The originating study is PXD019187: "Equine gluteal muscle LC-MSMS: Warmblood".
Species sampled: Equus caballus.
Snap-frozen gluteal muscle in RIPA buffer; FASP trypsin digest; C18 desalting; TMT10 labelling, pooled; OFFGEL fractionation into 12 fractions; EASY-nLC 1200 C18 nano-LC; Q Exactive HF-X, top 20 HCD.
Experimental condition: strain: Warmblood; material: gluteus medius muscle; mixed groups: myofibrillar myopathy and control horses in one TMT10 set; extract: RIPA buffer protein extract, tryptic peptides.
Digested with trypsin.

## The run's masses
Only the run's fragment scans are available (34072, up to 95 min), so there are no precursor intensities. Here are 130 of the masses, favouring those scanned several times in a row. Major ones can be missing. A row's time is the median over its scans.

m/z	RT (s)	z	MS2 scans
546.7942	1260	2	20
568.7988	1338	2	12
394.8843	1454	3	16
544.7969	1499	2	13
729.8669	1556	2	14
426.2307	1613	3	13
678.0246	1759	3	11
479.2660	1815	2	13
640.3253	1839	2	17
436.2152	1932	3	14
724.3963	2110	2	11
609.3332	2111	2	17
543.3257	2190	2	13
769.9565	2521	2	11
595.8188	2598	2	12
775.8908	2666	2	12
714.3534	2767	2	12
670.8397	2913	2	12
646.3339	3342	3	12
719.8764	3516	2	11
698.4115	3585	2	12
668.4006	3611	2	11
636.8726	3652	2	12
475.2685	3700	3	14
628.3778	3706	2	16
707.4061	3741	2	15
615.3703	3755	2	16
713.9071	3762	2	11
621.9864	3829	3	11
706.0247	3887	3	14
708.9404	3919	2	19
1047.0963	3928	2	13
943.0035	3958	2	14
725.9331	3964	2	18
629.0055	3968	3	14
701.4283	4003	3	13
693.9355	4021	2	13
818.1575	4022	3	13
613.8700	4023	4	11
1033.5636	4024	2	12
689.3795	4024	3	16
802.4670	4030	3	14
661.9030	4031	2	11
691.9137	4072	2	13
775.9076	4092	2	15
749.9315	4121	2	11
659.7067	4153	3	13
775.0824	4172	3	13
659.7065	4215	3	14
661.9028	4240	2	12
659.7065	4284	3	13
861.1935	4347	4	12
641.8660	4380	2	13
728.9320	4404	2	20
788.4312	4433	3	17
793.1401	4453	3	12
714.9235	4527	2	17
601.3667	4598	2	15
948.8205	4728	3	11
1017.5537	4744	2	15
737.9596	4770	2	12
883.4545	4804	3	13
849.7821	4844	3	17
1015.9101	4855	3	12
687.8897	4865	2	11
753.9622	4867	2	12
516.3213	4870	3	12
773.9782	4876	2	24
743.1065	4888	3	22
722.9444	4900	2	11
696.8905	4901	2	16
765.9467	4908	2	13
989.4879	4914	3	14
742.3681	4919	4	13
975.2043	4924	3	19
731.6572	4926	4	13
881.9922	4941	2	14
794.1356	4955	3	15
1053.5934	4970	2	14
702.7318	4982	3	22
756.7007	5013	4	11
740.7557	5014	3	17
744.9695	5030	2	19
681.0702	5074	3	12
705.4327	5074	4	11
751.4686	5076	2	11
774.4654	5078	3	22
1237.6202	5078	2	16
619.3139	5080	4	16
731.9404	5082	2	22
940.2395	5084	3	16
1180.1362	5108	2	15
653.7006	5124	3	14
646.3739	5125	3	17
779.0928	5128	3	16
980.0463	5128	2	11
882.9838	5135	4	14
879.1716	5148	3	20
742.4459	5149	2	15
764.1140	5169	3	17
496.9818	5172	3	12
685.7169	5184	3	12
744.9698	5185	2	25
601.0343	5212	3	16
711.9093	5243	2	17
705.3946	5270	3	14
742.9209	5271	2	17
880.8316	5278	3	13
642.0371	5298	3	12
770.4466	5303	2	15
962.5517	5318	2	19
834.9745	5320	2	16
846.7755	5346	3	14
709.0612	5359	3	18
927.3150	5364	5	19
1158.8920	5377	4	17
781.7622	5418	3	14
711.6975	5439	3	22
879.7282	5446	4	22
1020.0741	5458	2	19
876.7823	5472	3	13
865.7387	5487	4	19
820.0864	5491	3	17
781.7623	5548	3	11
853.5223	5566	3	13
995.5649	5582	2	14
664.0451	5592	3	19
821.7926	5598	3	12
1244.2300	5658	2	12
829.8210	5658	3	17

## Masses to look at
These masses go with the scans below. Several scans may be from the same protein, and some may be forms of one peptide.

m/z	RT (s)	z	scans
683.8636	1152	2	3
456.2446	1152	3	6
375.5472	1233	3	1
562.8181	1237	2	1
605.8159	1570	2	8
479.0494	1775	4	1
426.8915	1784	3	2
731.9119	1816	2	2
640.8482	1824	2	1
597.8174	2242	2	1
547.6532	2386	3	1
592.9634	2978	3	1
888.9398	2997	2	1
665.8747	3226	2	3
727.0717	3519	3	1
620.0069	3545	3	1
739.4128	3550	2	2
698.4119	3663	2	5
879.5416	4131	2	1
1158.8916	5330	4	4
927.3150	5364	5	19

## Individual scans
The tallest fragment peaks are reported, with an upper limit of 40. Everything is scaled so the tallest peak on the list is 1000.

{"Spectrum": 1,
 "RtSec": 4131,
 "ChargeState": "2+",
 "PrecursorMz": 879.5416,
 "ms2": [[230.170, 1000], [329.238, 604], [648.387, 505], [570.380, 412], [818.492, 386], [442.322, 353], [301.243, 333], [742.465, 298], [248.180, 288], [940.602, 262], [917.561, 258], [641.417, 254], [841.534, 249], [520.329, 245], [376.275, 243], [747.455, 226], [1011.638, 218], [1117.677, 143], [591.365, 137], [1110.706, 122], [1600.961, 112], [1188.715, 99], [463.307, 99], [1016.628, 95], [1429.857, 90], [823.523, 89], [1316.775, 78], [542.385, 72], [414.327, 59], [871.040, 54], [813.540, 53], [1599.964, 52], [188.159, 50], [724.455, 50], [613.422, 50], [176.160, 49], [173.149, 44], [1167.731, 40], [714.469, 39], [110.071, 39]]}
Matched peaks: 376.275 y(1)+ +K(+229.16) | 463.307 y(2)+ +S | 520.329 y(3)+ +G | 591.365 y(4)+ +A | 648.387 y(5)+ +G | 747.455 y(6)+ +V | 818.492 y(7)+ +A | 917.561 y(8)+ +V | 1016.628 y(9)+ +V | 1117.677 y(10)+ +T | 1188.715 y(11)+ +A | 1316.775 y(12)+ +Q | 1429.857 y(13)+ +L | 329.238 b(1)+ +(+229.16)-V | 442.322 b(2)+ +L | 570.380 b(3)+ +Q | 641.417 b(4)+ +A | 742.465 b(5)+ +T | 841.534 b(6)+ +V | 940.602 b(7)+ +V | 1011.638 b(8)+ +A | 1110.706 b(9)+ +V | 1167.731 b(10)+ +G | 724.455 b(5)-H2O+ | 823.523 b(6)-H2O+ | 301.243 a(1)+ | 414.327 a(2)+ | 542.385 a(3)+ | 613.422 a(4)+ | 714.469 a(5)+ | 813.540 a(6)+ | 871.040 parent-NH3++ | 230.170 tag ion
Top hit: (+229.16)-VLQATVVAVGAGSK(+229.16) 99%
From: 10 kDa heat shock protein, mitochondrial (HSPE1, A0A9L0SWR6)

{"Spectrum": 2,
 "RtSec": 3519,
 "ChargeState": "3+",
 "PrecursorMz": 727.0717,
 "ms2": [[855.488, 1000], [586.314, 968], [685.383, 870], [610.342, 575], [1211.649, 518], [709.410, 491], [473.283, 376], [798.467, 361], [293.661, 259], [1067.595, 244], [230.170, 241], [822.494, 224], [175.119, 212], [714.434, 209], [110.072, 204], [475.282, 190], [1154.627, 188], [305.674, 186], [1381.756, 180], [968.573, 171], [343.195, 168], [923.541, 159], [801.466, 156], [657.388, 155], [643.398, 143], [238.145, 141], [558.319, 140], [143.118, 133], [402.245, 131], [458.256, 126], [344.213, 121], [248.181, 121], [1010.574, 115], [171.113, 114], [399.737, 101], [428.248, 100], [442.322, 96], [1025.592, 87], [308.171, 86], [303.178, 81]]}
Matched peaks: 175.119 y(1)+ +R | 303.178 y(2)+ +Q | 402.245 y(3)+ +V | 473.283 y(4)+ +A | 610.342 y(5)+ +H | 305.674 y(5)++ | 709.410 y(6)+ +V | 822.494 y(7)+ +I | 923.541 y(8)+ +T | 1010.574 y(9)+ +S | 1067.595 y(10)+ +G | 1154.627 y(11)+ +S | 1211.649 y(12)+ +G | 1381.756 y(14)+ +GI | 344.213 b(1)+ +(+229.16)-N | 458.256 b(2)+ +N | 586.314 b(3)+ +Q | 685.383 b(4)+ +V | 798.467 b(5)+ +L | 855.488 b(6)+ +G | 968.573 b(7)+ +I | 1025.592 b(8)+ +G | 558.319 a(3)+ | 657.388 a(4)+ | 143.118 internal LG-CO | 171.113 internal LG | 308.171 internal VHA | 110.072 Imm-H | 230.170 tag ion
Top hit: (+229.16)-NNQVLGIGSGSTIVHAVQR 99%
From: Ribose-5-phosphate isomerase (RPIA, A0A9L0SFL2)

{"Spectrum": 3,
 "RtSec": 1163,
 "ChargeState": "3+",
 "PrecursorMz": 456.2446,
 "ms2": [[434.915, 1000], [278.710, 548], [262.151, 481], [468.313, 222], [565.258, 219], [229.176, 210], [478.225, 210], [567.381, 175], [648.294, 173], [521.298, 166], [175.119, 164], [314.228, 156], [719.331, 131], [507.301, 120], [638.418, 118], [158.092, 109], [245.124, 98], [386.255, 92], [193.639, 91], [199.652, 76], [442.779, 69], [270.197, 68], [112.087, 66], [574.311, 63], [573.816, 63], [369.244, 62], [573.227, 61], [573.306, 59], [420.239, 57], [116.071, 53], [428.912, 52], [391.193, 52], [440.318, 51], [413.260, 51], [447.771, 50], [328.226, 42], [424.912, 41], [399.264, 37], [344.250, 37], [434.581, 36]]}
Matched peaks: 175.119 y(1)+ +R | 262.151 y(2)+ +S | 391.193 y(3)+ +E | 478.225 y(4)+ +S | 565.258 y(5)+ +S | 193.639 b(1)++ +(+229.16)-R | 328.226 b(4)++ +VVA | 158.092 y(1)-NH3+ | 245.124 y(2)-NH3+ | 648.294 y(6)-CH4SO+ | 719.331 y(7)-CH4SO+ | 468.313 b(2)-NH3+ | 567.381 b(3)-NH3+ | 638.418 b(4)-NH3+ | 434.915 parent-CH4SO+++ | 112.087 Imm-R-NH3
Top hit: (+229.16)-RVVAM(+15.99)SSESR 99%
From: Starch-binding domain-containing protein 1 (STBD1, A0A9L0RI06)

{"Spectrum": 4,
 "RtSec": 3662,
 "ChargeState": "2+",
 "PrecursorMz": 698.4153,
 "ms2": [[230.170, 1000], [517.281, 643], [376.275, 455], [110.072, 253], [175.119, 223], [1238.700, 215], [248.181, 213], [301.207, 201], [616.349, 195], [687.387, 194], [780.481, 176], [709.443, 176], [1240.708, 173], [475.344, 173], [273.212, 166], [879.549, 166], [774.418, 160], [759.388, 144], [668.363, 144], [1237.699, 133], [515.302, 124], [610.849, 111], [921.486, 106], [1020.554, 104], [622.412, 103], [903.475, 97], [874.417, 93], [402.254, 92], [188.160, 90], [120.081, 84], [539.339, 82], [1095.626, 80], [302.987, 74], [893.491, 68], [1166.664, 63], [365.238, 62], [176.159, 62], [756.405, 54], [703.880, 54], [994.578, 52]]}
Matched peaks: 376.275 y(1)+ +K(+229.16) | 475.344 y(2)+ +V | 622.412 y(3)+ +F | 709.443 y(4)+ +S | 780.481 y(5)+ +A | 879.549 y(6)+ +V | 994.578 y(7)+ +D | 1095.626 y(8)+ +T | 301.207 b(1)+ +(+229.16)-A | 402.254 b(2)+ +T | 517.281 b(3)+ +D | 616.349 b(4)+ +V | 687.387 b(5)+ +A | 774.418 b(6)+ +S | 921.486 b(7)+ +F | 1020.554 b(8)+ +V | 756.405 b(6)-H2O+ | 903.475 b(7)-H2O+ | 273.212 a(1)+ | 893.491 a(7)+ | 120.081 Imm-F | 230.170 tag ion
Top hit: (+229.16)-ATDVASFVK(+229.16) 99%
From: mitogen-activated protein kinase kinase (MAP2K6, A0A3Q2HTP6)

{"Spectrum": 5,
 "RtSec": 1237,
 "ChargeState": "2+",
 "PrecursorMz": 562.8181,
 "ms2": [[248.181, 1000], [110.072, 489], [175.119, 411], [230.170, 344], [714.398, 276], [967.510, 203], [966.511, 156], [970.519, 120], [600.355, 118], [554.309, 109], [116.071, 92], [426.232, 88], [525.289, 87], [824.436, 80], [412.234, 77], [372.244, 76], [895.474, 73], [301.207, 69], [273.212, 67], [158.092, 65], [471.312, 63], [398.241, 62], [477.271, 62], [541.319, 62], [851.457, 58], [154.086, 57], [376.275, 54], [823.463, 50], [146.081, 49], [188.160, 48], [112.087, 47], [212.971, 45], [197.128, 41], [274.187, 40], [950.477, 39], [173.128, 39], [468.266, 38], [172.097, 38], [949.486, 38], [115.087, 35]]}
Matched peaks: 175.119 y(1)+ +R | 274.187 y(2)+ +V | 525.289 y(4)+ +NH | 824.436 y(7)+ +AVE | 301.207 b(1)+ +(+229.16)-A | 372.244 b(2)+ +A | 471.312 b(3)+ +V | 600.355 b(4)+ +E | 714.398 b(5)+ +N | 851.457 b(6)+ +H | 426.232 b(6)++ | 158.092 y(1)-NH3+ | 273.212 a(1)+ | 823.463 a(6)+ | 554.309 parent-NH3++ | 110.072 Imm-H | 112.087 Imm-R-NH3 | 230.170 tag ion
Top hit: (+229.16)-AAVENHVR 99%
From: Ribose-5-phosphate isomerase (RPIA, A0A9L0SFL2)

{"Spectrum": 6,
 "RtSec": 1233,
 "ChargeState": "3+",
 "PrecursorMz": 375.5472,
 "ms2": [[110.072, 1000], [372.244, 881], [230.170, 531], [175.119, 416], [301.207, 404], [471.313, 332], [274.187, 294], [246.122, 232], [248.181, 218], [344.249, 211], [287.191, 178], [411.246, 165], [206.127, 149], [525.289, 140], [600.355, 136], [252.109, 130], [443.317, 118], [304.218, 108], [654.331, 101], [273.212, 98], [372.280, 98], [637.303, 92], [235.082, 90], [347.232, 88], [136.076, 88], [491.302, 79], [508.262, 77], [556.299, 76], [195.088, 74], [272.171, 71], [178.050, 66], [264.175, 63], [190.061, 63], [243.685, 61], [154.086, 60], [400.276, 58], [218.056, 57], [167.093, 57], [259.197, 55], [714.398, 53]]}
Same neutral mass as scan 5, at another charge and at about the same time. Recurring here: scan 5's b(1)+, b(2)+, b(3)+, b(4)+, b(5)+, y(1)+, y(2)+ and y(4)+.
Matched peaks: 175.119 y(1)+ +R | 274.187 y(2)+ +V | 411.246 y(3)+ +H | 206.127 y(3)++ | 525.289 y(4)+ +N | 654.331 y(5)+ +E | 301.207 b(1)+ +(+229.16)-A | 372.244 b(2)+ +A | 471.313 b(3)+ +V | 600.355 b(4)+ +E | 714.398 b(5)+ +N | 508.262 y(4)-NH3+ | 637.303 y(5)-NH3+ | 273.212 a(1)+ | 344.249 a(2)+ | 443.317 a(3)+ | 252.109 internal NH | 110.072 Imm-H | 230.170 tag ion
Top hit: (+229.16)-AAVENHVR 99%
From: Ribose-5-phosphate isomerase (RPIA, A0A9L0SFL2)

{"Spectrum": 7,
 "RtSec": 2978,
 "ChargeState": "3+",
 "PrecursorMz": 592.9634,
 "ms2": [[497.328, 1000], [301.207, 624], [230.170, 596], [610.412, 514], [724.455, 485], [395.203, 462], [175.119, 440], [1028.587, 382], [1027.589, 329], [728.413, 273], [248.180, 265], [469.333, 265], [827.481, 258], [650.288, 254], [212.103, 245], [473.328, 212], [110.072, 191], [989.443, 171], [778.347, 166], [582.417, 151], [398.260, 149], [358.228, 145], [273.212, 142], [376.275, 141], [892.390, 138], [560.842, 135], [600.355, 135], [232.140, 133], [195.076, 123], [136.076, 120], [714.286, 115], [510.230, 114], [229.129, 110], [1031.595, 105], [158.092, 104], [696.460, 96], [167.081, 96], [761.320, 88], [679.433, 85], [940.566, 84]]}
Matched peaks: 175.119 y(1)+ +R | 232.140 y(2)+ +G | 395.203 y(3)+ +Y | 510.230 y(4)+ +D | 714.286 y(6)+ +GM(+15.99) | 301.207 b(1)+ +(+229.16)-A | 398.260 b(2)+ +P | 497.328 b(3)+ +V | 610.412 b(4)+ +L | 724.455 b(5)+ +N | 158.092 y(1)-NH3+ | 650.288 y(6)-CH4SO+ | 778.347 y(7)-CH4SO+ | 892.390 y(8)-CH4SO+ | 989.443 y(9)-CH4SO+ | 273.212 a(1)+ | 469.333 a(3)+ | 582.417 a(4)+ | 696.460 a(5)+ | 212.103 internal NP | 136.076 Imm-Y | 230.170 tag ion
Top hit: (+229.16)-APVLNPNQGM(+15.99)DYGR 99%
From: Starch-binding domain-containing protein 1 (STBD1, A0A9L0RI06)
Probable second peptide in the scan: (+229.16)-QLEQVIAR/2 at m/z 593.36, with 600.355 b(3)+ | 728.413 b(4)+ | 827.481 b(5)+ | 940.566 b(6)+

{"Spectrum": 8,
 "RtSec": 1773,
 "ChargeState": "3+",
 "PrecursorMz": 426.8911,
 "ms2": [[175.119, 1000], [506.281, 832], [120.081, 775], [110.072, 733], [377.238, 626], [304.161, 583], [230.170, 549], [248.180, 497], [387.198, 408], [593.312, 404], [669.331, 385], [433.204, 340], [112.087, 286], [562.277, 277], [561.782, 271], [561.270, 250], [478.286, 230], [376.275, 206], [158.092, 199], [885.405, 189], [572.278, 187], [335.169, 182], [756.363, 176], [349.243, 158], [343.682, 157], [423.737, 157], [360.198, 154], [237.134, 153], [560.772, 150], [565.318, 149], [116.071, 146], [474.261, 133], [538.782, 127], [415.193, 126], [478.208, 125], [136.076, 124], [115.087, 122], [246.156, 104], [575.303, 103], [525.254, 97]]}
Matched peaks: 175.119 y(1)+ +R | 304.161 y(2)+ +E | 433.204 y(3)+ +E | 343.682 y(5)++ +PR | 387.198 y(6)++ +S | 377.238 b(1)+ +(+229.16)-F | 506.281 b(2)+ +E | 593.312 b(3)+ +S | 423.737 b(5)++ +PR | 158.092 y(1)-NH3+ | 415.193 y(3)-H2O+ | 572.278 y(4)-NH3+ | 669.331 y(5)-NH3+ | 335.169 y(5)-NH3++ | 756.363 y(6)-NH3+ | 885.405 y(7)-NH3+ | 575.303 b(3)-H2O+ | 349.243 a(1)+ | 478.286 a(2)+ | 565.318 a(3)+ | 112.087 Imm-R-NH3 | 120.081 Imm-F | 230.170 tag ion
Top hit: (+229.16)-FESPREER 99%
From: Starch-binding domain-containing protein 1 (STBD1, A0A9L0RI06)

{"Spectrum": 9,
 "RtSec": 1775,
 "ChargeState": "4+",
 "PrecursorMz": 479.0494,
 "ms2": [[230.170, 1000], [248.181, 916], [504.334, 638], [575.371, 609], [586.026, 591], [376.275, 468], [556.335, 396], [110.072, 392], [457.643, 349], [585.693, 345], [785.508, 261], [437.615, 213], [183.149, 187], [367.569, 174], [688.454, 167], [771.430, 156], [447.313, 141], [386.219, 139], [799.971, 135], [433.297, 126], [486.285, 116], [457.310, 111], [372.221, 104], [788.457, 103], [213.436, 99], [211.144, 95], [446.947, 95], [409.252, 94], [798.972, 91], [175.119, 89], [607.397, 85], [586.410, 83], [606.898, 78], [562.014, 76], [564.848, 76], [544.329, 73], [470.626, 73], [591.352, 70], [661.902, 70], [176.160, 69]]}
Matched peaks: 376.275 y(1)+ +K(+229.16) | 447.313 y(2)+ +A | 504.334 y(3)+ +G | 575.371 y(4)+ +A | 688.454 y(5)+ +L | 785.508 y(6)+ +P | 457.310 b(2)+ +(+229.16)-RA | 771.430 b(5)+ +QGE | 386.219 b(5)++ | 564.848 b(6)++ +K(+229.16) | 409.252 b(7)+++ +P | 446.947 b(8)+++ +L | 470.626 b(9)+++ +A | 556.335 b(6)-NH3++ | 544.329 internal GEK(+229.16) | 230.170 tag ion
Top hit: (+229.16)-RAQGEK(+229.16)PLAGAK(+229.16) 99%
From: Adenosylhomocysteinase like 2 (AHCYL2, A0A3Q2HT50)

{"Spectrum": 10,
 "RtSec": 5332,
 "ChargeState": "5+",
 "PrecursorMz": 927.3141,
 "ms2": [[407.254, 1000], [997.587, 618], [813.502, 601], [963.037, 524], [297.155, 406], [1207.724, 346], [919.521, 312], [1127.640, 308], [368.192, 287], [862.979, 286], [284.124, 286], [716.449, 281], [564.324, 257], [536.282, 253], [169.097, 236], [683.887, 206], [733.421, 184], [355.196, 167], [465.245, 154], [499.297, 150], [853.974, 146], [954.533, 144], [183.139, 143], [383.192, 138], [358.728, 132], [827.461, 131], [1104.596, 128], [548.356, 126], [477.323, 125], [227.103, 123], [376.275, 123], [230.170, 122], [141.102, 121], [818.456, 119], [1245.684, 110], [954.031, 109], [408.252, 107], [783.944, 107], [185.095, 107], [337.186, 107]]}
Matched peaks: 376.275 y(1)+ +K(+229.16) | 477.323 y(2)+ +T | 548.356 y(3)+ +A | 716.449 y(5)+ +PA | 358.728 y(5)++ | 813.502 y(6)+ +P | 407.254 y(6)++ | 997.587 y(8)+ +PS | 499.297 y(8)++ | 1207.724 y(10)+ +PL | 1127.640 b(8)+ | 564.324 b(8)++ | 683.887 b(11)++ +PAA | 733.421 b(12)++ +V | 783.944 b(13)++ +T | 827.461 b(14)++ +S | 862.979 b(15)++ +A | 919.521 b(16)++ +L | 963.037 b(17)++ +S | 1104.596 b(20)++ +PEG | 818.456 b(14)-H2O++ | 853.974 b(15)-H2O++ | 954.031 b(17)-H2O++ | 954.533 b(17)-NH3++ | 1245.684 b(23)-NH3++ | 141.102 internal PA-CO | 169.097 internal PA | 227.103 internal PE | 284.124 internal DPA | 297.155 internal PAQ | 337.186 internal APAP | 368.192 internal QAAP | 383.192 internal VDPA | 465.245 internal PAPAQ | 536.282 internal PAPAQA | 230.170 tag ion
Top hit: (+229.16)-YRLPPGVDPAAVTSALSPEGVLSIQAAPAPAQAPLPSPPAATK(+229.16) 90%

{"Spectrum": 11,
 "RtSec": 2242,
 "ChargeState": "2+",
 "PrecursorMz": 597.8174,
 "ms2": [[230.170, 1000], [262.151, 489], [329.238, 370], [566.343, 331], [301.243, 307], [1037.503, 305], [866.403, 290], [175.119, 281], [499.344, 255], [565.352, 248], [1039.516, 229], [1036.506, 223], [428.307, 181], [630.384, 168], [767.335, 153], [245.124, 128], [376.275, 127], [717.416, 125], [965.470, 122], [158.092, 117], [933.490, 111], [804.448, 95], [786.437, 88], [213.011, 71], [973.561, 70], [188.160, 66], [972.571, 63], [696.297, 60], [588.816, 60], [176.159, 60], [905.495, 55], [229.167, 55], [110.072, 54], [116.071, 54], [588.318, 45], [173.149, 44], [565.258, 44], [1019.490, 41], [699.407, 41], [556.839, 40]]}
Relative to scan 3, this peptide measures about 172.09 Da lighter. Shared peaks include that scan's y(1)+, y(2)+ and y(5)+.
Matched peaks: 175.119 y(1)+ +R | 262.151 y(2)+ +S | 565.258 y(5)+ +SSE | 696.297 y(6)+ +M | 767.335 y(7)+ +A | 866.403 y(8)+ +V | 329.238 b(1)+ +(+229.16)-V | 428.307 b(2)+ +V | 499.344 b(3)+ +A | 630.384 b(4)+ +M | 717.416 b(5)+ +S | 804.448 b(6)+ +S | 933.490 b(7)+ +E | 158.092 y(1)-NH3+ | 245.124 y(2)-NH3+ | 699.407 b(5)-H2O+ | 786.437 b(6)-H2O+ | 301.243 a(1)+ | 905.495 a(7)+ | 588.816 parent-H2O++ | 230.170 tag ion
Top hit: (+229.16)-VVAMSSESR 99%
From: Starch-binding domain-containing protein 1 (STBD1, A0A9L0RI06)

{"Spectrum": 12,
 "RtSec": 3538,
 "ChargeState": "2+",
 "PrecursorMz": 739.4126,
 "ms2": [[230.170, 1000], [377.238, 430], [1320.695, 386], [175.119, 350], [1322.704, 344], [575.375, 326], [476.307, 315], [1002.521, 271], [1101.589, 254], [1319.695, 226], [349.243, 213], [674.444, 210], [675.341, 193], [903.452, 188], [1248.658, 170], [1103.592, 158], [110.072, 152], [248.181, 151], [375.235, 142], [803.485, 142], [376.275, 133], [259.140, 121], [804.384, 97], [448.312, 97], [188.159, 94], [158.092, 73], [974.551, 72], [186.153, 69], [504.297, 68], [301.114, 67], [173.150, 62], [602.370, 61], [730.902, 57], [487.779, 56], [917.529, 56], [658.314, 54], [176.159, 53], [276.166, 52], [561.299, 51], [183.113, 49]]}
Matched peaks: 175.119 y(1)+ +R | 276.166 y(2)+ +T | 375.235 y(3)+ +V | 561.299 y(5)+ +GE | 675.341 y(6)+ +N | 804.384 y(7)+ +E | 903.452 y(8)+ +V | 1002.521 y(9)+ +V | 1101.589 y(10)+ +V | 377.238 b(1)+ +(+229.16)-F | 476.307 b(2)+ +V | 575.375 b(3)+ +V | 674.444 b(4)+ +V | 803.485 b(5)+ +E | 917.529 b(6)+ +N | 974.551 b(7)+ +G | 1103.592 b(8)+ +E | 158.092 y(1)-NH3+ | 259.140 y(2)-NH3+ | 658.314 y(6)-NH3+ | 349.243 a(1)+ | 448.312 a(2)+ | 730.902 parent-NH3++ | 301.114 internal ENG | 230.170 tag ion
Top hit: (+229.16)-FVVVENGEVTR 99%
From: Starch-binding domain-containing protein 1 (STBD1, A0A9L0RI06)

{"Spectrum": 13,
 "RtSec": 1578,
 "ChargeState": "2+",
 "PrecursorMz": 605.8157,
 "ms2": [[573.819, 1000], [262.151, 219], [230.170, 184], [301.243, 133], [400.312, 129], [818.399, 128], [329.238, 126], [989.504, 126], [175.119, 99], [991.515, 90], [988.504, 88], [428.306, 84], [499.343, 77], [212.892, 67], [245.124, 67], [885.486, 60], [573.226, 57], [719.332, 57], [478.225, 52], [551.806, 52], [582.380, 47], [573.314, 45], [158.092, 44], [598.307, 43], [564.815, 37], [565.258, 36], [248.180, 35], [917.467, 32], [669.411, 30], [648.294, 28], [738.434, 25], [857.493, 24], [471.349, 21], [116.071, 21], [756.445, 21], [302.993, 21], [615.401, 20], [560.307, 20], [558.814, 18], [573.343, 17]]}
Against scan 11, this peptide measures about 16.00 Da heavier. The peaks in common include scan 11's b(1)+, b(2)+, b(3)+, y(1)+, y(2)+ and y(5)+.
Matched peaks: 175.119 y(1)+ +R | 262.151 y(2)+ +S | 478.225 y(4)+ +SE | 565.258 y(5)+ +S | 329.238 b(1)+ +(+229.16)-V | 428.306 b(2)+ +V | 499.343 b(3)+ +A | 158.092 y(1)-NH3+ | 245.124 y(2)-NH3+ | 648.294 y(6)-CH4SO+ | 719.332 y(7)-CH4SO+ | 818.399 y(8)-CH4SO+ | 582.380 b(4)-CH4SO+ | 669.411 b(5)-CH4SO+ | 756.445 b(6)-CH4SO+ | 885.486 b(7)-CH4SO+ | 301.243 a(1)+ | 400.312 a(2)+ | 471.349 a(3)+ | 573.819 parent-CH4SO++ | 230.170 tag ion
Top hit: (+229.16)-VVAM(+15.99)SSESR 99%
From: Starch-binding domain-containing protein 1 (STBD1, A0A9L0RI06)

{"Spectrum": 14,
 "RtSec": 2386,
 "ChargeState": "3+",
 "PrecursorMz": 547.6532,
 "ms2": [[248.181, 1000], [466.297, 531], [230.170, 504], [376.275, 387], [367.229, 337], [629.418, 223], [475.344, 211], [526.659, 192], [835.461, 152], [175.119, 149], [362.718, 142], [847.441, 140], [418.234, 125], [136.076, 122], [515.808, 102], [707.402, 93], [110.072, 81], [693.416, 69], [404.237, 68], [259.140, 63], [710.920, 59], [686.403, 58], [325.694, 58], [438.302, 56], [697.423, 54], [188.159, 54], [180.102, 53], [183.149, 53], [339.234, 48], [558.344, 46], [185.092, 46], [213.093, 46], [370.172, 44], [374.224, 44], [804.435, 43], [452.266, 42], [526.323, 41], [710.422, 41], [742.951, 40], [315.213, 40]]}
Matched peaks: 376.275 y(1)+ +K(+229.16) | 475.344 y(2)+ +V | 693.416 y(4)+ +M(+15.99)A | 367.229 b(1)+ +(+229.16)-H | 466.297 b(2)+ +V | 325.694 b(4)++ +PS | 707.402 b(5)+ +G | 835.461 b(6)+ +Q | 418.234 b(6)++ | 629.418 y(4)-CH4SO+ | 339.234 a(1)+ | 438.302 a(2)+ | 526.323 parent-CH4SO+++ | 370.172 internal PSGQ | 110.072 Imm-H | 230.170 tag ion
Top hit: (+229.16)-HVPSGQIM(+15.99)AVK(+229.16) 99%
From: mitogen-activated protein kinase kinase (MAP2K6, A0A3Q2HTP6)

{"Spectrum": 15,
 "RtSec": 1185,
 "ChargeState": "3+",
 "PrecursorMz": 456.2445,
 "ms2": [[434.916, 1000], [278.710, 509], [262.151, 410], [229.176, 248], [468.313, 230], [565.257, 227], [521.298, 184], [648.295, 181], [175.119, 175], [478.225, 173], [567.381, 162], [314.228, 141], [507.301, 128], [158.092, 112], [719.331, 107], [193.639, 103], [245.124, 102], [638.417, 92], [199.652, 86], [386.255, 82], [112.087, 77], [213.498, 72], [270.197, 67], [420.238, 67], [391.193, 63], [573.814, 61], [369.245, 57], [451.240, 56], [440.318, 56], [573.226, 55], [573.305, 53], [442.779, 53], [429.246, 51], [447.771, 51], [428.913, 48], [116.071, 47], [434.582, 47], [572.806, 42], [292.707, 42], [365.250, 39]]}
Same precursor as scan 3 and at about the same time. Shared peaks include scan 3's b(1)++, y(1)+, y(2)+, y(3)+, y(4)+ and y(5)+.
Matched peaks: 175.119 y(1)+ +R | 262.151 y(2)+ +S | 391.193 y(3)+ +E | 478.225 y(4)+ +S | 565.257 y(5)+ +S | 193.639 b(1)++ +(+229.16)-R | 292.707 b(3)++ +VV | 158.092 y(1)-NH3+ | 245.124 y(2)-NH3+ | 648.295 y(6)-CH4SO+ | 719.331 y(7)-CH4SO+ | 468.313 b(2)-NH3+ | 567.381 b(3)-NH3+ | 638.417 b(4)-NH3+ | 434.916 parent-CH4SO+++ | 112.087 Imm-R-NH3
Top hit: (+229.16)-RVVAM(+15.99)SSESR 99%
From: Starch-binding domain-containing protein 1 (STBD1, A0A9L0RI06)

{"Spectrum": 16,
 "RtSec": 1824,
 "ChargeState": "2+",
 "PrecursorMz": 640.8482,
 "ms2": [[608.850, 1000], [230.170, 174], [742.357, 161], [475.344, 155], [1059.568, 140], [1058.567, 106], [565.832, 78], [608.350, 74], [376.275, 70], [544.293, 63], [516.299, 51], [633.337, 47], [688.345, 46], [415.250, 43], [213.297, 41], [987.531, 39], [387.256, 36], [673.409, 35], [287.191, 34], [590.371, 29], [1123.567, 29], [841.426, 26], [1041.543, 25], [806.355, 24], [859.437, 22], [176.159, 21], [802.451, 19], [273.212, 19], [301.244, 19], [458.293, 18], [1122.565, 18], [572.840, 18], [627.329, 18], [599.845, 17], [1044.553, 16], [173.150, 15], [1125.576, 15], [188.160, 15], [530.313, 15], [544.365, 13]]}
Matched peaks: 376.275 y(1)+ +K(+229.16) | 475.344 y(2)+ +V | 590.371 y(3)+ +D | 287.191 b(1)+ +(+229.16)-G | 415.250 b(2)+ +Q | 544.293 b(3)+ +E | 806.355 b(5)+ +M(+15.99)D | 673.409 y(4)-CH4SO+ | 802.451 y(5)-CH4SO+ | 627.329 b(4)-CH4SO+ | 742.357 b(5)-CH4SO+ | 841.426 b(6)-CH4SO+ | 387.256 a(2)+ | 516.299 a(3)+ | 608.850 parent-CH4SO++ | 230.170 tag ion
Top hit: (+229.16)-GQEM(+15.99)DVK(+229.16) 99%
From: Starch-binding domain-containing protein 1 (STBD1, A0A9L0RI06)

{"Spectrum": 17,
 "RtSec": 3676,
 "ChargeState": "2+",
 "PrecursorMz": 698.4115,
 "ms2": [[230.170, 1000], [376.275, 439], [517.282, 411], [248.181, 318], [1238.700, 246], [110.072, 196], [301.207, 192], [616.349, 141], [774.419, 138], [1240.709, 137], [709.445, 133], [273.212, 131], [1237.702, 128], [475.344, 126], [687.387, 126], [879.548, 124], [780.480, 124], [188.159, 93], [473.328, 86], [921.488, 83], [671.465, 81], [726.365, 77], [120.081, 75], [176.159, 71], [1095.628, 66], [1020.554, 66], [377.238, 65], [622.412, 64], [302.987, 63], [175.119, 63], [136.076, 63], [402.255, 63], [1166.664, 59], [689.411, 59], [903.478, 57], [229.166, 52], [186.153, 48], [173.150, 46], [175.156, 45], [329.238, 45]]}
Same precursor as scan 4 and at about the same time. Shared peaks include that scan's b(8)+, y(1)+, y(2)+, y(3)+, y(4)+, y(5)+, y(6)+ and y(8)+.
Matched peaks: 376.275 y(1)+ +K(+229.16) | 475.344 y(2)+ +V | 622.412 y(3)+ +F | 709.445 y(4)+ +S | 780.480 y(5)+ +A | 879.548 y(6)+ +V | 1095.628 y(8)+ +TD | 301.207 b(1)+ +(+229.16)-A | 402.255 b(2)+ +T | 517.282 b(3)+ +D | 616.349 b(4)+ +V | 687.387 b(5)+ +A | 774.419 b(6)+ +S | 921.488 b(7)+ +F | 1020.554 b(8)+ +V | 903.478 b(7)-H2O+ | 273.212 a(1)+ | 689.411 parent-H2O++ | 120.081 Imm-F | 230.170 tag ion
Top hit: (+229.16)-ATDVASFVK(+229.16) 99%
From: mitogen-activated protein kinase kinase (MAP2K6, A0A3Q2HTP6)

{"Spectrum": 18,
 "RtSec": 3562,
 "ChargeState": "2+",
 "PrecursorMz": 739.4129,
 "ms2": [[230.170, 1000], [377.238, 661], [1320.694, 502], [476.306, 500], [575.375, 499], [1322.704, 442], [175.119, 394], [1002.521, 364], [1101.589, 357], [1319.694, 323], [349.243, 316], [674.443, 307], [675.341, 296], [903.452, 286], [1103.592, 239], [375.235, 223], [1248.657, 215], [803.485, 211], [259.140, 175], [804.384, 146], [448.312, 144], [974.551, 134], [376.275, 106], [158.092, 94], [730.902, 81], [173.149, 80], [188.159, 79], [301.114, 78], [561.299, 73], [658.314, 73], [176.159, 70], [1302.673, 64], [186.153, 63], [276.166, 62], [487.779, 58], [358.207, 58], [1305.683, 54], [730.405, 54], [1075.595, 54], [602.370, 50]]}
Same precursor as scan 12 and at about the same time. Shared peaks include that scan's y(2)+, y(3)+, y(5)+, y(6)+, y(7)+, y(8)+, y(9)+ and y(10)+.
Matched peaks: 175.119 y(1)+ +R | 276.166 y(2)+ +T | 375.235 y(3)+ +V | 561.299 y(5)+ +GE | 675.341 y(6)+ +N | 804.384 y(7)+ +E | 903.452 y(8)+ +V | 1002.521 y(9)+ +V | 1101.589 y(10)+ +V | 377.238 b(1)+ +(+229.16)-F | 476.306 b(2)+ +V | 575.375 b(3)+ +V | 674.443 b(4)+ +V | 803.485 b(5)+ +E | 974.551 b(7)+ +NG | 1103.592 b(8)+ +E | 158.092 y(1)-NH3+ | 259.140 y(2)-NH3+ | 358.207 y(3)-NH3+ | 658.314 y(6)-NH3+ | 349.243 a(1)+ | 448.312 a(2)+ | 1075.595 a(8)+ | 730.405 parent-H2O++ | 730.902 parent-NH3++ | 301.114 internal ENG | 230.170 tag ion
Top hit: (+229.16)-FVVVENGEVTR 99%
From: Starch-binding domain-containing protein 1 (STBD1, A0A9L0RI06)

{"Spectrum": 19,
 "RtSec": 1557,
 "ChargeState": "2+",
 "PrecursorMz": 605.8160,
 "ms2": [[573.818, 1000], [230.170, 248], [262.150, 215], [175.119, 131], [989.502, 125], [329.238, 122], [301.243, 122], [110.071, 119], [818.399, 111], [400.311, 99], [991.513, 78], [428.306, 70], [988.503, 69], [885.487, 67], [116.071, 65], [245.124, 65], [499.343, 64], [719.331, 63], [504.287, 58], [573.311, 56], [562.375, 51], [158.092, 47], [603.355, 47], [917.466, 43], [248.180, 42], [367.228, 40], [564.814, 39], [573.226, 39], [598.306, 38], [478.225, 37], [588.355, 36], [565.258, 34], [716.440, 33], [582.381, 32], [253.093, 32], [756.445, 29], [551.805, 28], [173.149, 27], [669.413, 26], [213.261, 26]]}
Same precursor as scan 13 and at about the same time. Recurring here: that scan's b(1)+, b(2)+, b(3)+, y(1)+, y(2)+, y(4)+ and y(5)+.
Matched peaks: 175.119 y(1)+ +R | 262.150 y(2)+ +S | 478.225 y(4)+ +SE | 565.258 y(5)+ +S | 329.238 b(1)+ +(+229.16)-V | 428.306 b(2)+ +V | 499.343 b(3)+ +A | 158.092 y(1)-NH3+ | 245.124 y(2)-NH3+ | 719.331 y(7)-CH4SO+ | 818.399 y(8)-CH4SO+ | 582.381 b(4)-CH4SO+ | 669.413 b(5)-CH4SO+ | 756.445 b(6)-CH4SO+ | 885.487 b(7)-CH4SO+ | 301.243 a(1)+ | 400.311 a(2)+ | 573.818 parent-CH4SO++ | 230.170 tag ion
Top hit: (+229.16)-VVAM(+15.99)SSESR 99%
From: Starch-binding domain-containing protein 1 (STBD1, A0A9L0RI06)

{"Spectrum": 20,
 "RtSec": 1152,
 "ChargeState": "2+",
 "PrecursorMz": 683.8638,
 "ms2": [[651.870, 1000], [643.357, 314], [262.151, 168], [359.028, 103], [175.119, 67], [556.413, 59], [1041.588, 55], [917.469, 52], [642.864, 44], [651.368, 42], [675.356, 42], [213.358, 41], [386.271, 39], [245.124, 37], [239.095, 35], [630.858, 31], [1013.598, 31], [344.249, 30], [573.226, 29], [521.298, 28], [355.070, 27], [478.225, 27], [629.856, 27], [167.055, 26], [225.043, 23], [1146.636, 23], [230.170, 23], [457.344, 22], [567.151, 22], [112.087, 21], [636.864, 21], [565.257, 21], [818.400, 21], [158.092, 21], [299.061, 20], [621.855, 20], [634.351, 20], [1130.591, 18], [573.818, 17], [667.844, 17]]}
The same neutral mass as scan 3, at another charge and at about the same time. Shared peaks include that scan's y(1)+, y(2)+, y(4)+ and y(5)+.
Matched peaks: 175.119 y(1)+ +R | 262.151 y(2)+ +S | 478.225 y(4)+ +SE | 565.257 y(5)+ +S | 386.271 b(1)+ +(+229.16)-R | 158.092 y(1)-NH3+ | 245.124 y(2)-NH3+ | 818.400 y(8)-CH4SO+ | 917.469 y(9)-CH4SO+ | 1041.588 b(8)-CH4SO+ | 457.344 a(2)+ | 556.413 a(3)+ | 651.870 parent-CH4SO++ | 675.356 parent-NH3++ | 112.087 Imm-R-NH3 | 230.170 tag ion
Top hit: (+229.16)-RVVAM(+15.99)SSESR 99%
From: Starch-binding domain-containing protein 1 (STBD1, A0A9L0RI06)

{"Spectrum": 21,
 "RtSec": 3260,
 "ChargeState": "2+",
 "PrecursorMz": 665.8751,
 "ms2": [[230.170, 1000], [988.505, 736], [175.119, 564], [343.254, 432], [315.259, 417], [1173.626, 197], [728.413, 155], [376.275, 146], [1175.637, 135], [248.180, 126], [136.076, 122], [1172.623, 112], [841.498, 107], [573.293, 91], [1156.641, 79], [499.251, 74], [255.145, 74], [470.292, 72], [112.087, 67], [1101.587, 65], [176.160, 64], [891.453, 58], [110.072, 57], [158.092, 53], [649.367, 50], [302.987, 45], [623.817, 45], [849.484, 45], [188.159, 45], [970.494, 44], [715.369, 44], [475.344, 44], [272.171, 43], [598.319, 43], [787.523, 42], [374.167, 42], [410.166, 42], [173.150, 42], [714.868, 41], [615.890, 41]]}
Matched peaks: 175.119 y(1)+ +R | 891.453 y(8)+ | 988.505 y(9)+ +P | 343.254 b(1)+ +(+229.16)-L | 728.413 b(5)+ | 841.498 b(6)+ +L | 1156.641 b(9)+ +VTD | 158.092 y(1)-NH3+ | 374.167 y(3)-NH3+ | 970.494 y(9)-H2O+ | 315.259 a(1)+ | 499.251 internal PSSNL | 598.319 internal PSSNLV | 112.087 Imm-R-NH3 | 230.170 tag ion
Top hit: (+229.16)-LPSSNLVTDR 99%
From: Starch-binding domain-containing protein 1 (STBD1, A0A9L0RI06)

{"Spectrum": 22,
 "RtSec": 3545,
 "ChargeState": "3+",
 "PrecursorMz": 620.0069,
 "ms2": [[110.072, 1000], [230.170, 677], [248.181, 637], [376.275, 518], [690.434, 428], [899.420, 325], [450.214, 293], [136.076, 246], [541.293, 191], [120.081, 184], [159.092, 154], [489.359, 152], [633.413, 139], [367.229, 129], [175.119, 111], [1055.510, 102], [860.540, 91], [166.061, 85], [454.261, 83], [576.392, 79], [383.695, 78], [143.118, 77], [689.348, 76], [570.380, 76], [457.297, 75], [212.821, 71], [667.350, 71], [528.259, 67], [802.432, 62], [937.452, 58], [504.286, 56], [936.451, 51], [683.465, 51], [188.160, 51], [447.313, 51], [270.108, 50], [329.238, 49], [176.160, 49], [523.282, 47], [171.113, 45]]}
Matched peaks: 376.275 y(1)+ +K(+229.16) | 489.359 y(2)+ +L | 576.392 y(3)+ +S | 633.413 y(4)+ +G | 690.434 y(5)+ +G | 860.540 y(7)+ +GL | 367.229 b(1)+ +(+229.16)-H | 454.261 b(2)+ +S | 541.293 b(3)+ +S | 899.420 b(6)+ +WGD | 450.214 b(6)++ | 1055.510 b(8)+ +VG | 528.259 b(8)++ | 523.282 b(3)-H2O+ | 383.695 b(5)-H2O++ | 143.118 internal GL-CO | 171.113 internal GL | 110.072 Imm-H | 159.092 Imm-W | 230.170 tag ion
Top hit: (+229.16)-HSSWGDVGLGGSLK(+229.16) 99%
From: Starch-binding domain-containing protein 1 (STBD1, A0A9L0RI06)

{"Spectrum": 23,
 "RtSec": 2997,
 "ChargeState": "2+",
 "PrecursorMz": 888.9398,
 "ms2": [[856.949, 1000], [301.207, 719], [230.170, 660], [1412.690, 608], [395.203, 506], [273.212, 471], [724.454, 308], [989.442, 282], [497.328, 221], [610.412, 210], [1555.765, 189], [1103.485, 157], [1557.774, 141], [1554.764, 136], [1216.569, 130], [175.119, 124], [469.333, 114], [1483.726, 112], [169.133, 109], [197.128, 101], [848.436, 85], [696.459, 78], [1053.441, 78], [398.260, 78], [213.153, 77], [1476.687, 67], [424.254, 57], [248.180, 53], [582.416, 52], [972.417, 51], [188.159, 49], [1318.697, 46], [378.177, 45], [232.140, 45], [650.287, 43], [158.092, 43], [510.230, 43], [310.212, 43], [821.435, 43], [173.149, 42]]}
Same neutral mass as scan 7, at another charge and at about the same time. Shared peaks include scan 7's b(2)+, b(3)+, b(4)+, b(5)+, y(1)+, y(2)+, y(3)+ and y(4)+.
Matched peaks: 175.119 y(1)+ +R | 232.140 y(2)+ +G | 395.203 y(3)+ +Y | 510.230 y(4)+ +D | 1053.441 y(9)+ | 1476.687 y(13)+ | 301.207 b(1)+ +(+229.16)-A | 398.260 b(2)+ +P | 497.328 b(3)+ +V | 610.412 b(4)+ +L | 724.454 b(5)+ +N | 158.092 y(1)-NH3+ | 378.177 y(3)-NH3+ | 650.287 y(6)-CH4SO+ | 989.442 y(9)-CH4SO+ | 1103.485 y(10)-CH4SO+ | 1216.569 y(11)-CH4SO+ | 1412.690 y(13)-CH4SO+ | 1318.697 b(11)-CH4SO+ | 273.212 a(1)+ | 469.333 a(3)+ | 582.416 a(4)+ | 696.459 a(5)+ | 856.949 parent-CH4SO++ | 169.133 internal PV-CO | 197.128 internal PV | 310.212 internal PVL | 424.254 internal PVLN | 230.170 tag ion
Top hit: (+229.16)-APVLNPNQGM(+15.99)DYGR 99%
From: Starch-binding domain-containing protein 1 (STBD1, A0A9L0RI06)

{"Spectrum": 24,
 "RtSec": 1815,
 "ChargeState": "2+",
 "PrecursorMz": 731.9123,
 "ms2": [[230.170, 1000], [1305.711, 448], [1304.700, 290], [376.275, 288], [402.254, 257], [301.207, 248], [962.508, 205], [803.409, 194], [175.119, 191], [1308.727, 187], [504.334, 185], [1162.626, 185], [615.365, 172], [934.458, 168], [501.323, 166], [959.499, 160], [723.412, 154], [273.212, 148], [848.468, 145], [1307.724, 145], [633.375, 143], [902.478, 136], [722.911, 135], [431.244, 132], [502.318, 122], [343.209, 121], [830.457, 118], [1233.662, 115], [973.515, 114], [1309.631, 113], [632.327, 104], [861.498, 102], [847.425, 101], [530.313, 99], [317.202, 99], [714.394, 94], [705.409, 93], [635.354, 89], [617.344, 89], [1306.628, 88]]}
Matched peaks: 376.275 y(1)+ +K(+229.16) | 504.334 y(2)+ +Q | 633.375 y(3)+ +E | 848.468 y(5)+ +SQ | 962.508 y(6)+ +N | 1162.626 y(8)+ +TV | 301.207 b(1)+ +(+229.16)-A | 402.254 b(2)+ +T | 501.323 b(3)+ +V | 615.365 b(4)+ +N | 830.457 b(6)+ +SQ | 959.499 b(7)+ +E | 273.212 a(1)+ | 722.911 parent-H2O++ | 230.170 tag ion | 723.412 parent-H2O++ isotope
Top hit: (+229.16)-ATVNSQEQK(+229.16) 99%
From: mitogen-activated protein kinase kinase (MAP2K6, A0A3Q2HTP6)

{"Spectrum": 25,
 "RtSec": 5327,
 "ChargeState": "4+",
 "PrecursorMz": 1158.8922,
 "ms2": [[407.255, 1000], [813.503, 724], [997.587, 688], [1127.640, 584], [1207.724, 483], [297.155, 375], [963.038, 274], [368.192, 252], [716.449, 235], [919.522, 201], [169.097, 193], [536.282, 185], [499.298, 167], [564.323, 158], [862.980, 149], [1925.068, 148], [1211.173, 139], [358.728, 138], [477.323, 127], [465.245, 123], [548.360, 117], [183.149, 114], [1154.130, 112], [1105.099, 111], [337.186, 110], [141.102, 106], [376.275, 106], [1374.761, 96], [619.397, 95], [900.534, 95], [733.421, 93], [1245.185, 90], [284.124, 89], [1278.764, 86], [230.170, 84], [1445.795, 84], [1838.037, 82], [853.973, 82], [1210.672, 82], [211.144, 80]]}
Same neutral mass as scan 10, at another charge and at about the same time. Shared peaks include scan 10's y(3)+, y(5)+, y(5)++, y(6)+, y(6)++, y(8)+, y(8)++ and y(10)+.
Matched peaks: 376.275 y(1)+ +K(+229.16) | 477.323 y(2)+ +T | 548.360 y(3)+ +A | 619.397 y(4)+ +A | 716.449 y(5)+ +P | 358.728 y(5)++ | 813.503 y(6)+ +P | 407.255 y(6)++ | 900.534 y(7)+ +S | 997.587 y(8)+ +P | 499.298 y(8)++ | 1207.724 y(10)+ +PL | 1278.764 y(11)+ +A | 1127.640 b(8)+ | 564.323 b(8)++ | 733.421 b(12)++ | 862.980 b(15)++ +TSA | 1838.037 b(16)+ +L | 919.522 b(16)++ | 1925.068 b(17)+ +S | 963.038 b(17)++ | 1154.130 b(21)++ | 1210.672 b(22)++ +L | 1374.761 b(25)++ +SIQ | 1445.795 b(27)++ +AA | 853.973 b(15)-H2O++ | 1245.185 b(23)-H2O++ | 141.102 internal PA-CO | 169.097 internal PA | 183.149 internal LP-CO | 211.144 internal LP | 284.124 internal DPA | 297.155 internal PAQ | 337.186 internal APAP | 368.192 internal QAAP | 465.245 internal PAPAQ | 536.282 internal PAPAQA | 230.170 tag ion | 1211.173 b(22)++ isotope
Top hit: (+229.16)-YRLPPGVDPAAVTSALSPEGVLSIQAAPAPAQAPLPSPPAATK(+229.16) 90%

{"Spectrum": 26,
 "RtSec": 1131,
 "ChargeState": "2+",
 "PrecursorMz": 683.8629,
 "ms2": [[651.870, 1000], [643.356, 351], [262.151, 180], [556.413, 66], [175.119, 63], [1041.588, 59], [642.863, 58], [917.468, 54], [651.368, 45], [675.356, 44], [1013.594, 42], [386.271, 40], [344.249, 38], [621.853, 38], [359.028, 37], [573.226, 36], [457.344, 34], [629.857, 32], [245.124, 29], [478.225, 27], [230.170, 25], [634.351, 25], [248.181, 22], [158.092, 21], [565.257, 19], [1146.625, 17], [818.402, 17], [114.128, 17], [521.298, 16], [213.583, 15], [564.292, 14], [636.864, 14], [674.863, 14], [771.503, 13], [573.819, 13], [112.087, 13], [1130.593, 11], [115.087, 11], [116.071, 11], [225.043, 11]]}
The same neutral mass as scan 15, at another charge. The peaks in common include that scan's y(1)+, y(2)+, y(4)+ and y(5)+.
Matched peaks: 175.119 y(1)+ +R | 262.151 y(2)+ +S | 478.225 y(4)+ +SE | 565.257 y(5)+ +S | 386.271 b(1)+ +(+229.16)-R | 158.092 y(1)-NH3+ | 245.124 y(2)-NH3+ | 818.402 y(8)-CH4SO+ | 917.468 y(9)-CH4SO+ | 1041.588 b(8)-CH4SO+ | 457.344 a(2)+ | 556.413 a(3)+ | 651.870 parent-CH4SO++ | 674.863 parent-H2O++ | 675.356 parent-NH3++ | 112.087 Imm-R-NH3 | 230.170 tag ion
Top hit: (+229.16)-RVVAM(+15.99)SSESR 99%
From: Starch-binding domain-containing protein 1 (STBD1, A0A9L0RI06)

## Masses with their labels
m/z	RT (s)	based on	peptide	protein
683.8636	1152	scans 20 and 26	(+229.16)-RVVAM(+15.99)SSESR	STBD1
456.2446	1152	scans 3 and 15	(+229.16)-RVVAM(+15.99)SSESR	STBD1
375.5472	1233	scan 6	(+229.16)-AAVENHVR	RPIA
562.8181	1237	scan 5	(+229.16)-AAVENHVR	RPIA
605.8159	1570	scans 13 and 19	(+229.16)-VVAM(+15.99)SSESR	STBD1
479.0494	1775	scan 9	(+229.16)-RAQGEK(+229.16)PLAGAK(+229.16)	AHCYL2
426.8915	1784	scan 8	(+229.16)-FESPREER	STBD1
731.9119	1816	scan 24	(+229.16)-ATVNSQEQK(+229.16)	MAP2K6
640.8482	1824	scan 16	(+229.16)-GQEM(+15.99)DVK(+229.16)	STBD1
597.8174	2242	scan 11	(+229.16)-VVAMSSESR	STBD1
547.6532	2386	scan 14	(+229.16)-HVPSGQIM(+15.99)AVK(+229.16)	MAP2K6
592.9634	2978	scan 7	(+229.16)-APVLNPNQGM(+15.99)DYGR	STBD1
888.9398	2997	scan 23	(+229.16)-APVLNPNQGM(+15.99)DYGR	STBD1
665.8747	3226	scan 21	(+229.16)-LPSSNLVTDR	STBD1
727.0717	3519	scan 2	(+229.16)-NNQVLGIGSGSTIVHAVQR	RPIA
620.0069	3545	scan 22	(+229.16)-HSSWGDVGLGGSLK(+229.16)	STBD1
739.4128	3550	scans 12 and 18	(+229.16)-FVVVENGEVTR	STBD1
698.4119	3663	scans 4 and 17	(+229.16)-ATDVASFVK(+229.16)	MAP2K6
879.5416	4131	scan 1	(+229.16)-VLQATVVAVGAGSK(+229.16)	HSPE1
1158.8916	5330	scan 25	(+229.16)-YRLPPGVDPAAVTSALSPEGVLSIQAAPAPAQAPLPSPPAATK(+229.16)	-
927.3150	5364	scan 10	(+229.16)-YRLPPGVDPAAVTSALSPEGVLSIQAAPAPAQAPLPSPPAATK(+229.16)	-

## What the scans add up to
- Scans 2, 5 and 6: 2 peptides of Ribose-5-phosphate isomerase (RPIA, A0A9L0SFL2). These scans cover residues 88-114 of its 324 residues.
- Scans 3, 7, 8, 11, 12, 13, 15, 16, 18, 19, 20, 21, 22, 23 and 26: 8 peptides of Starch-binding domain-containing protein 1 (STBD1, A0A9L0RI06). These scans cover residues 141-148, 168-177, 204-231, 239-245, 248-257 and 318-328 of its 353 residues.
- Scans 4, 14, 17 and 24: 3 peptides of mitogen-activated protein kinase kinase (MAP2K6, A0A3Q2HTP6). These scans cover residues 100-110, 114-122 and 349-357 of its 362 residues.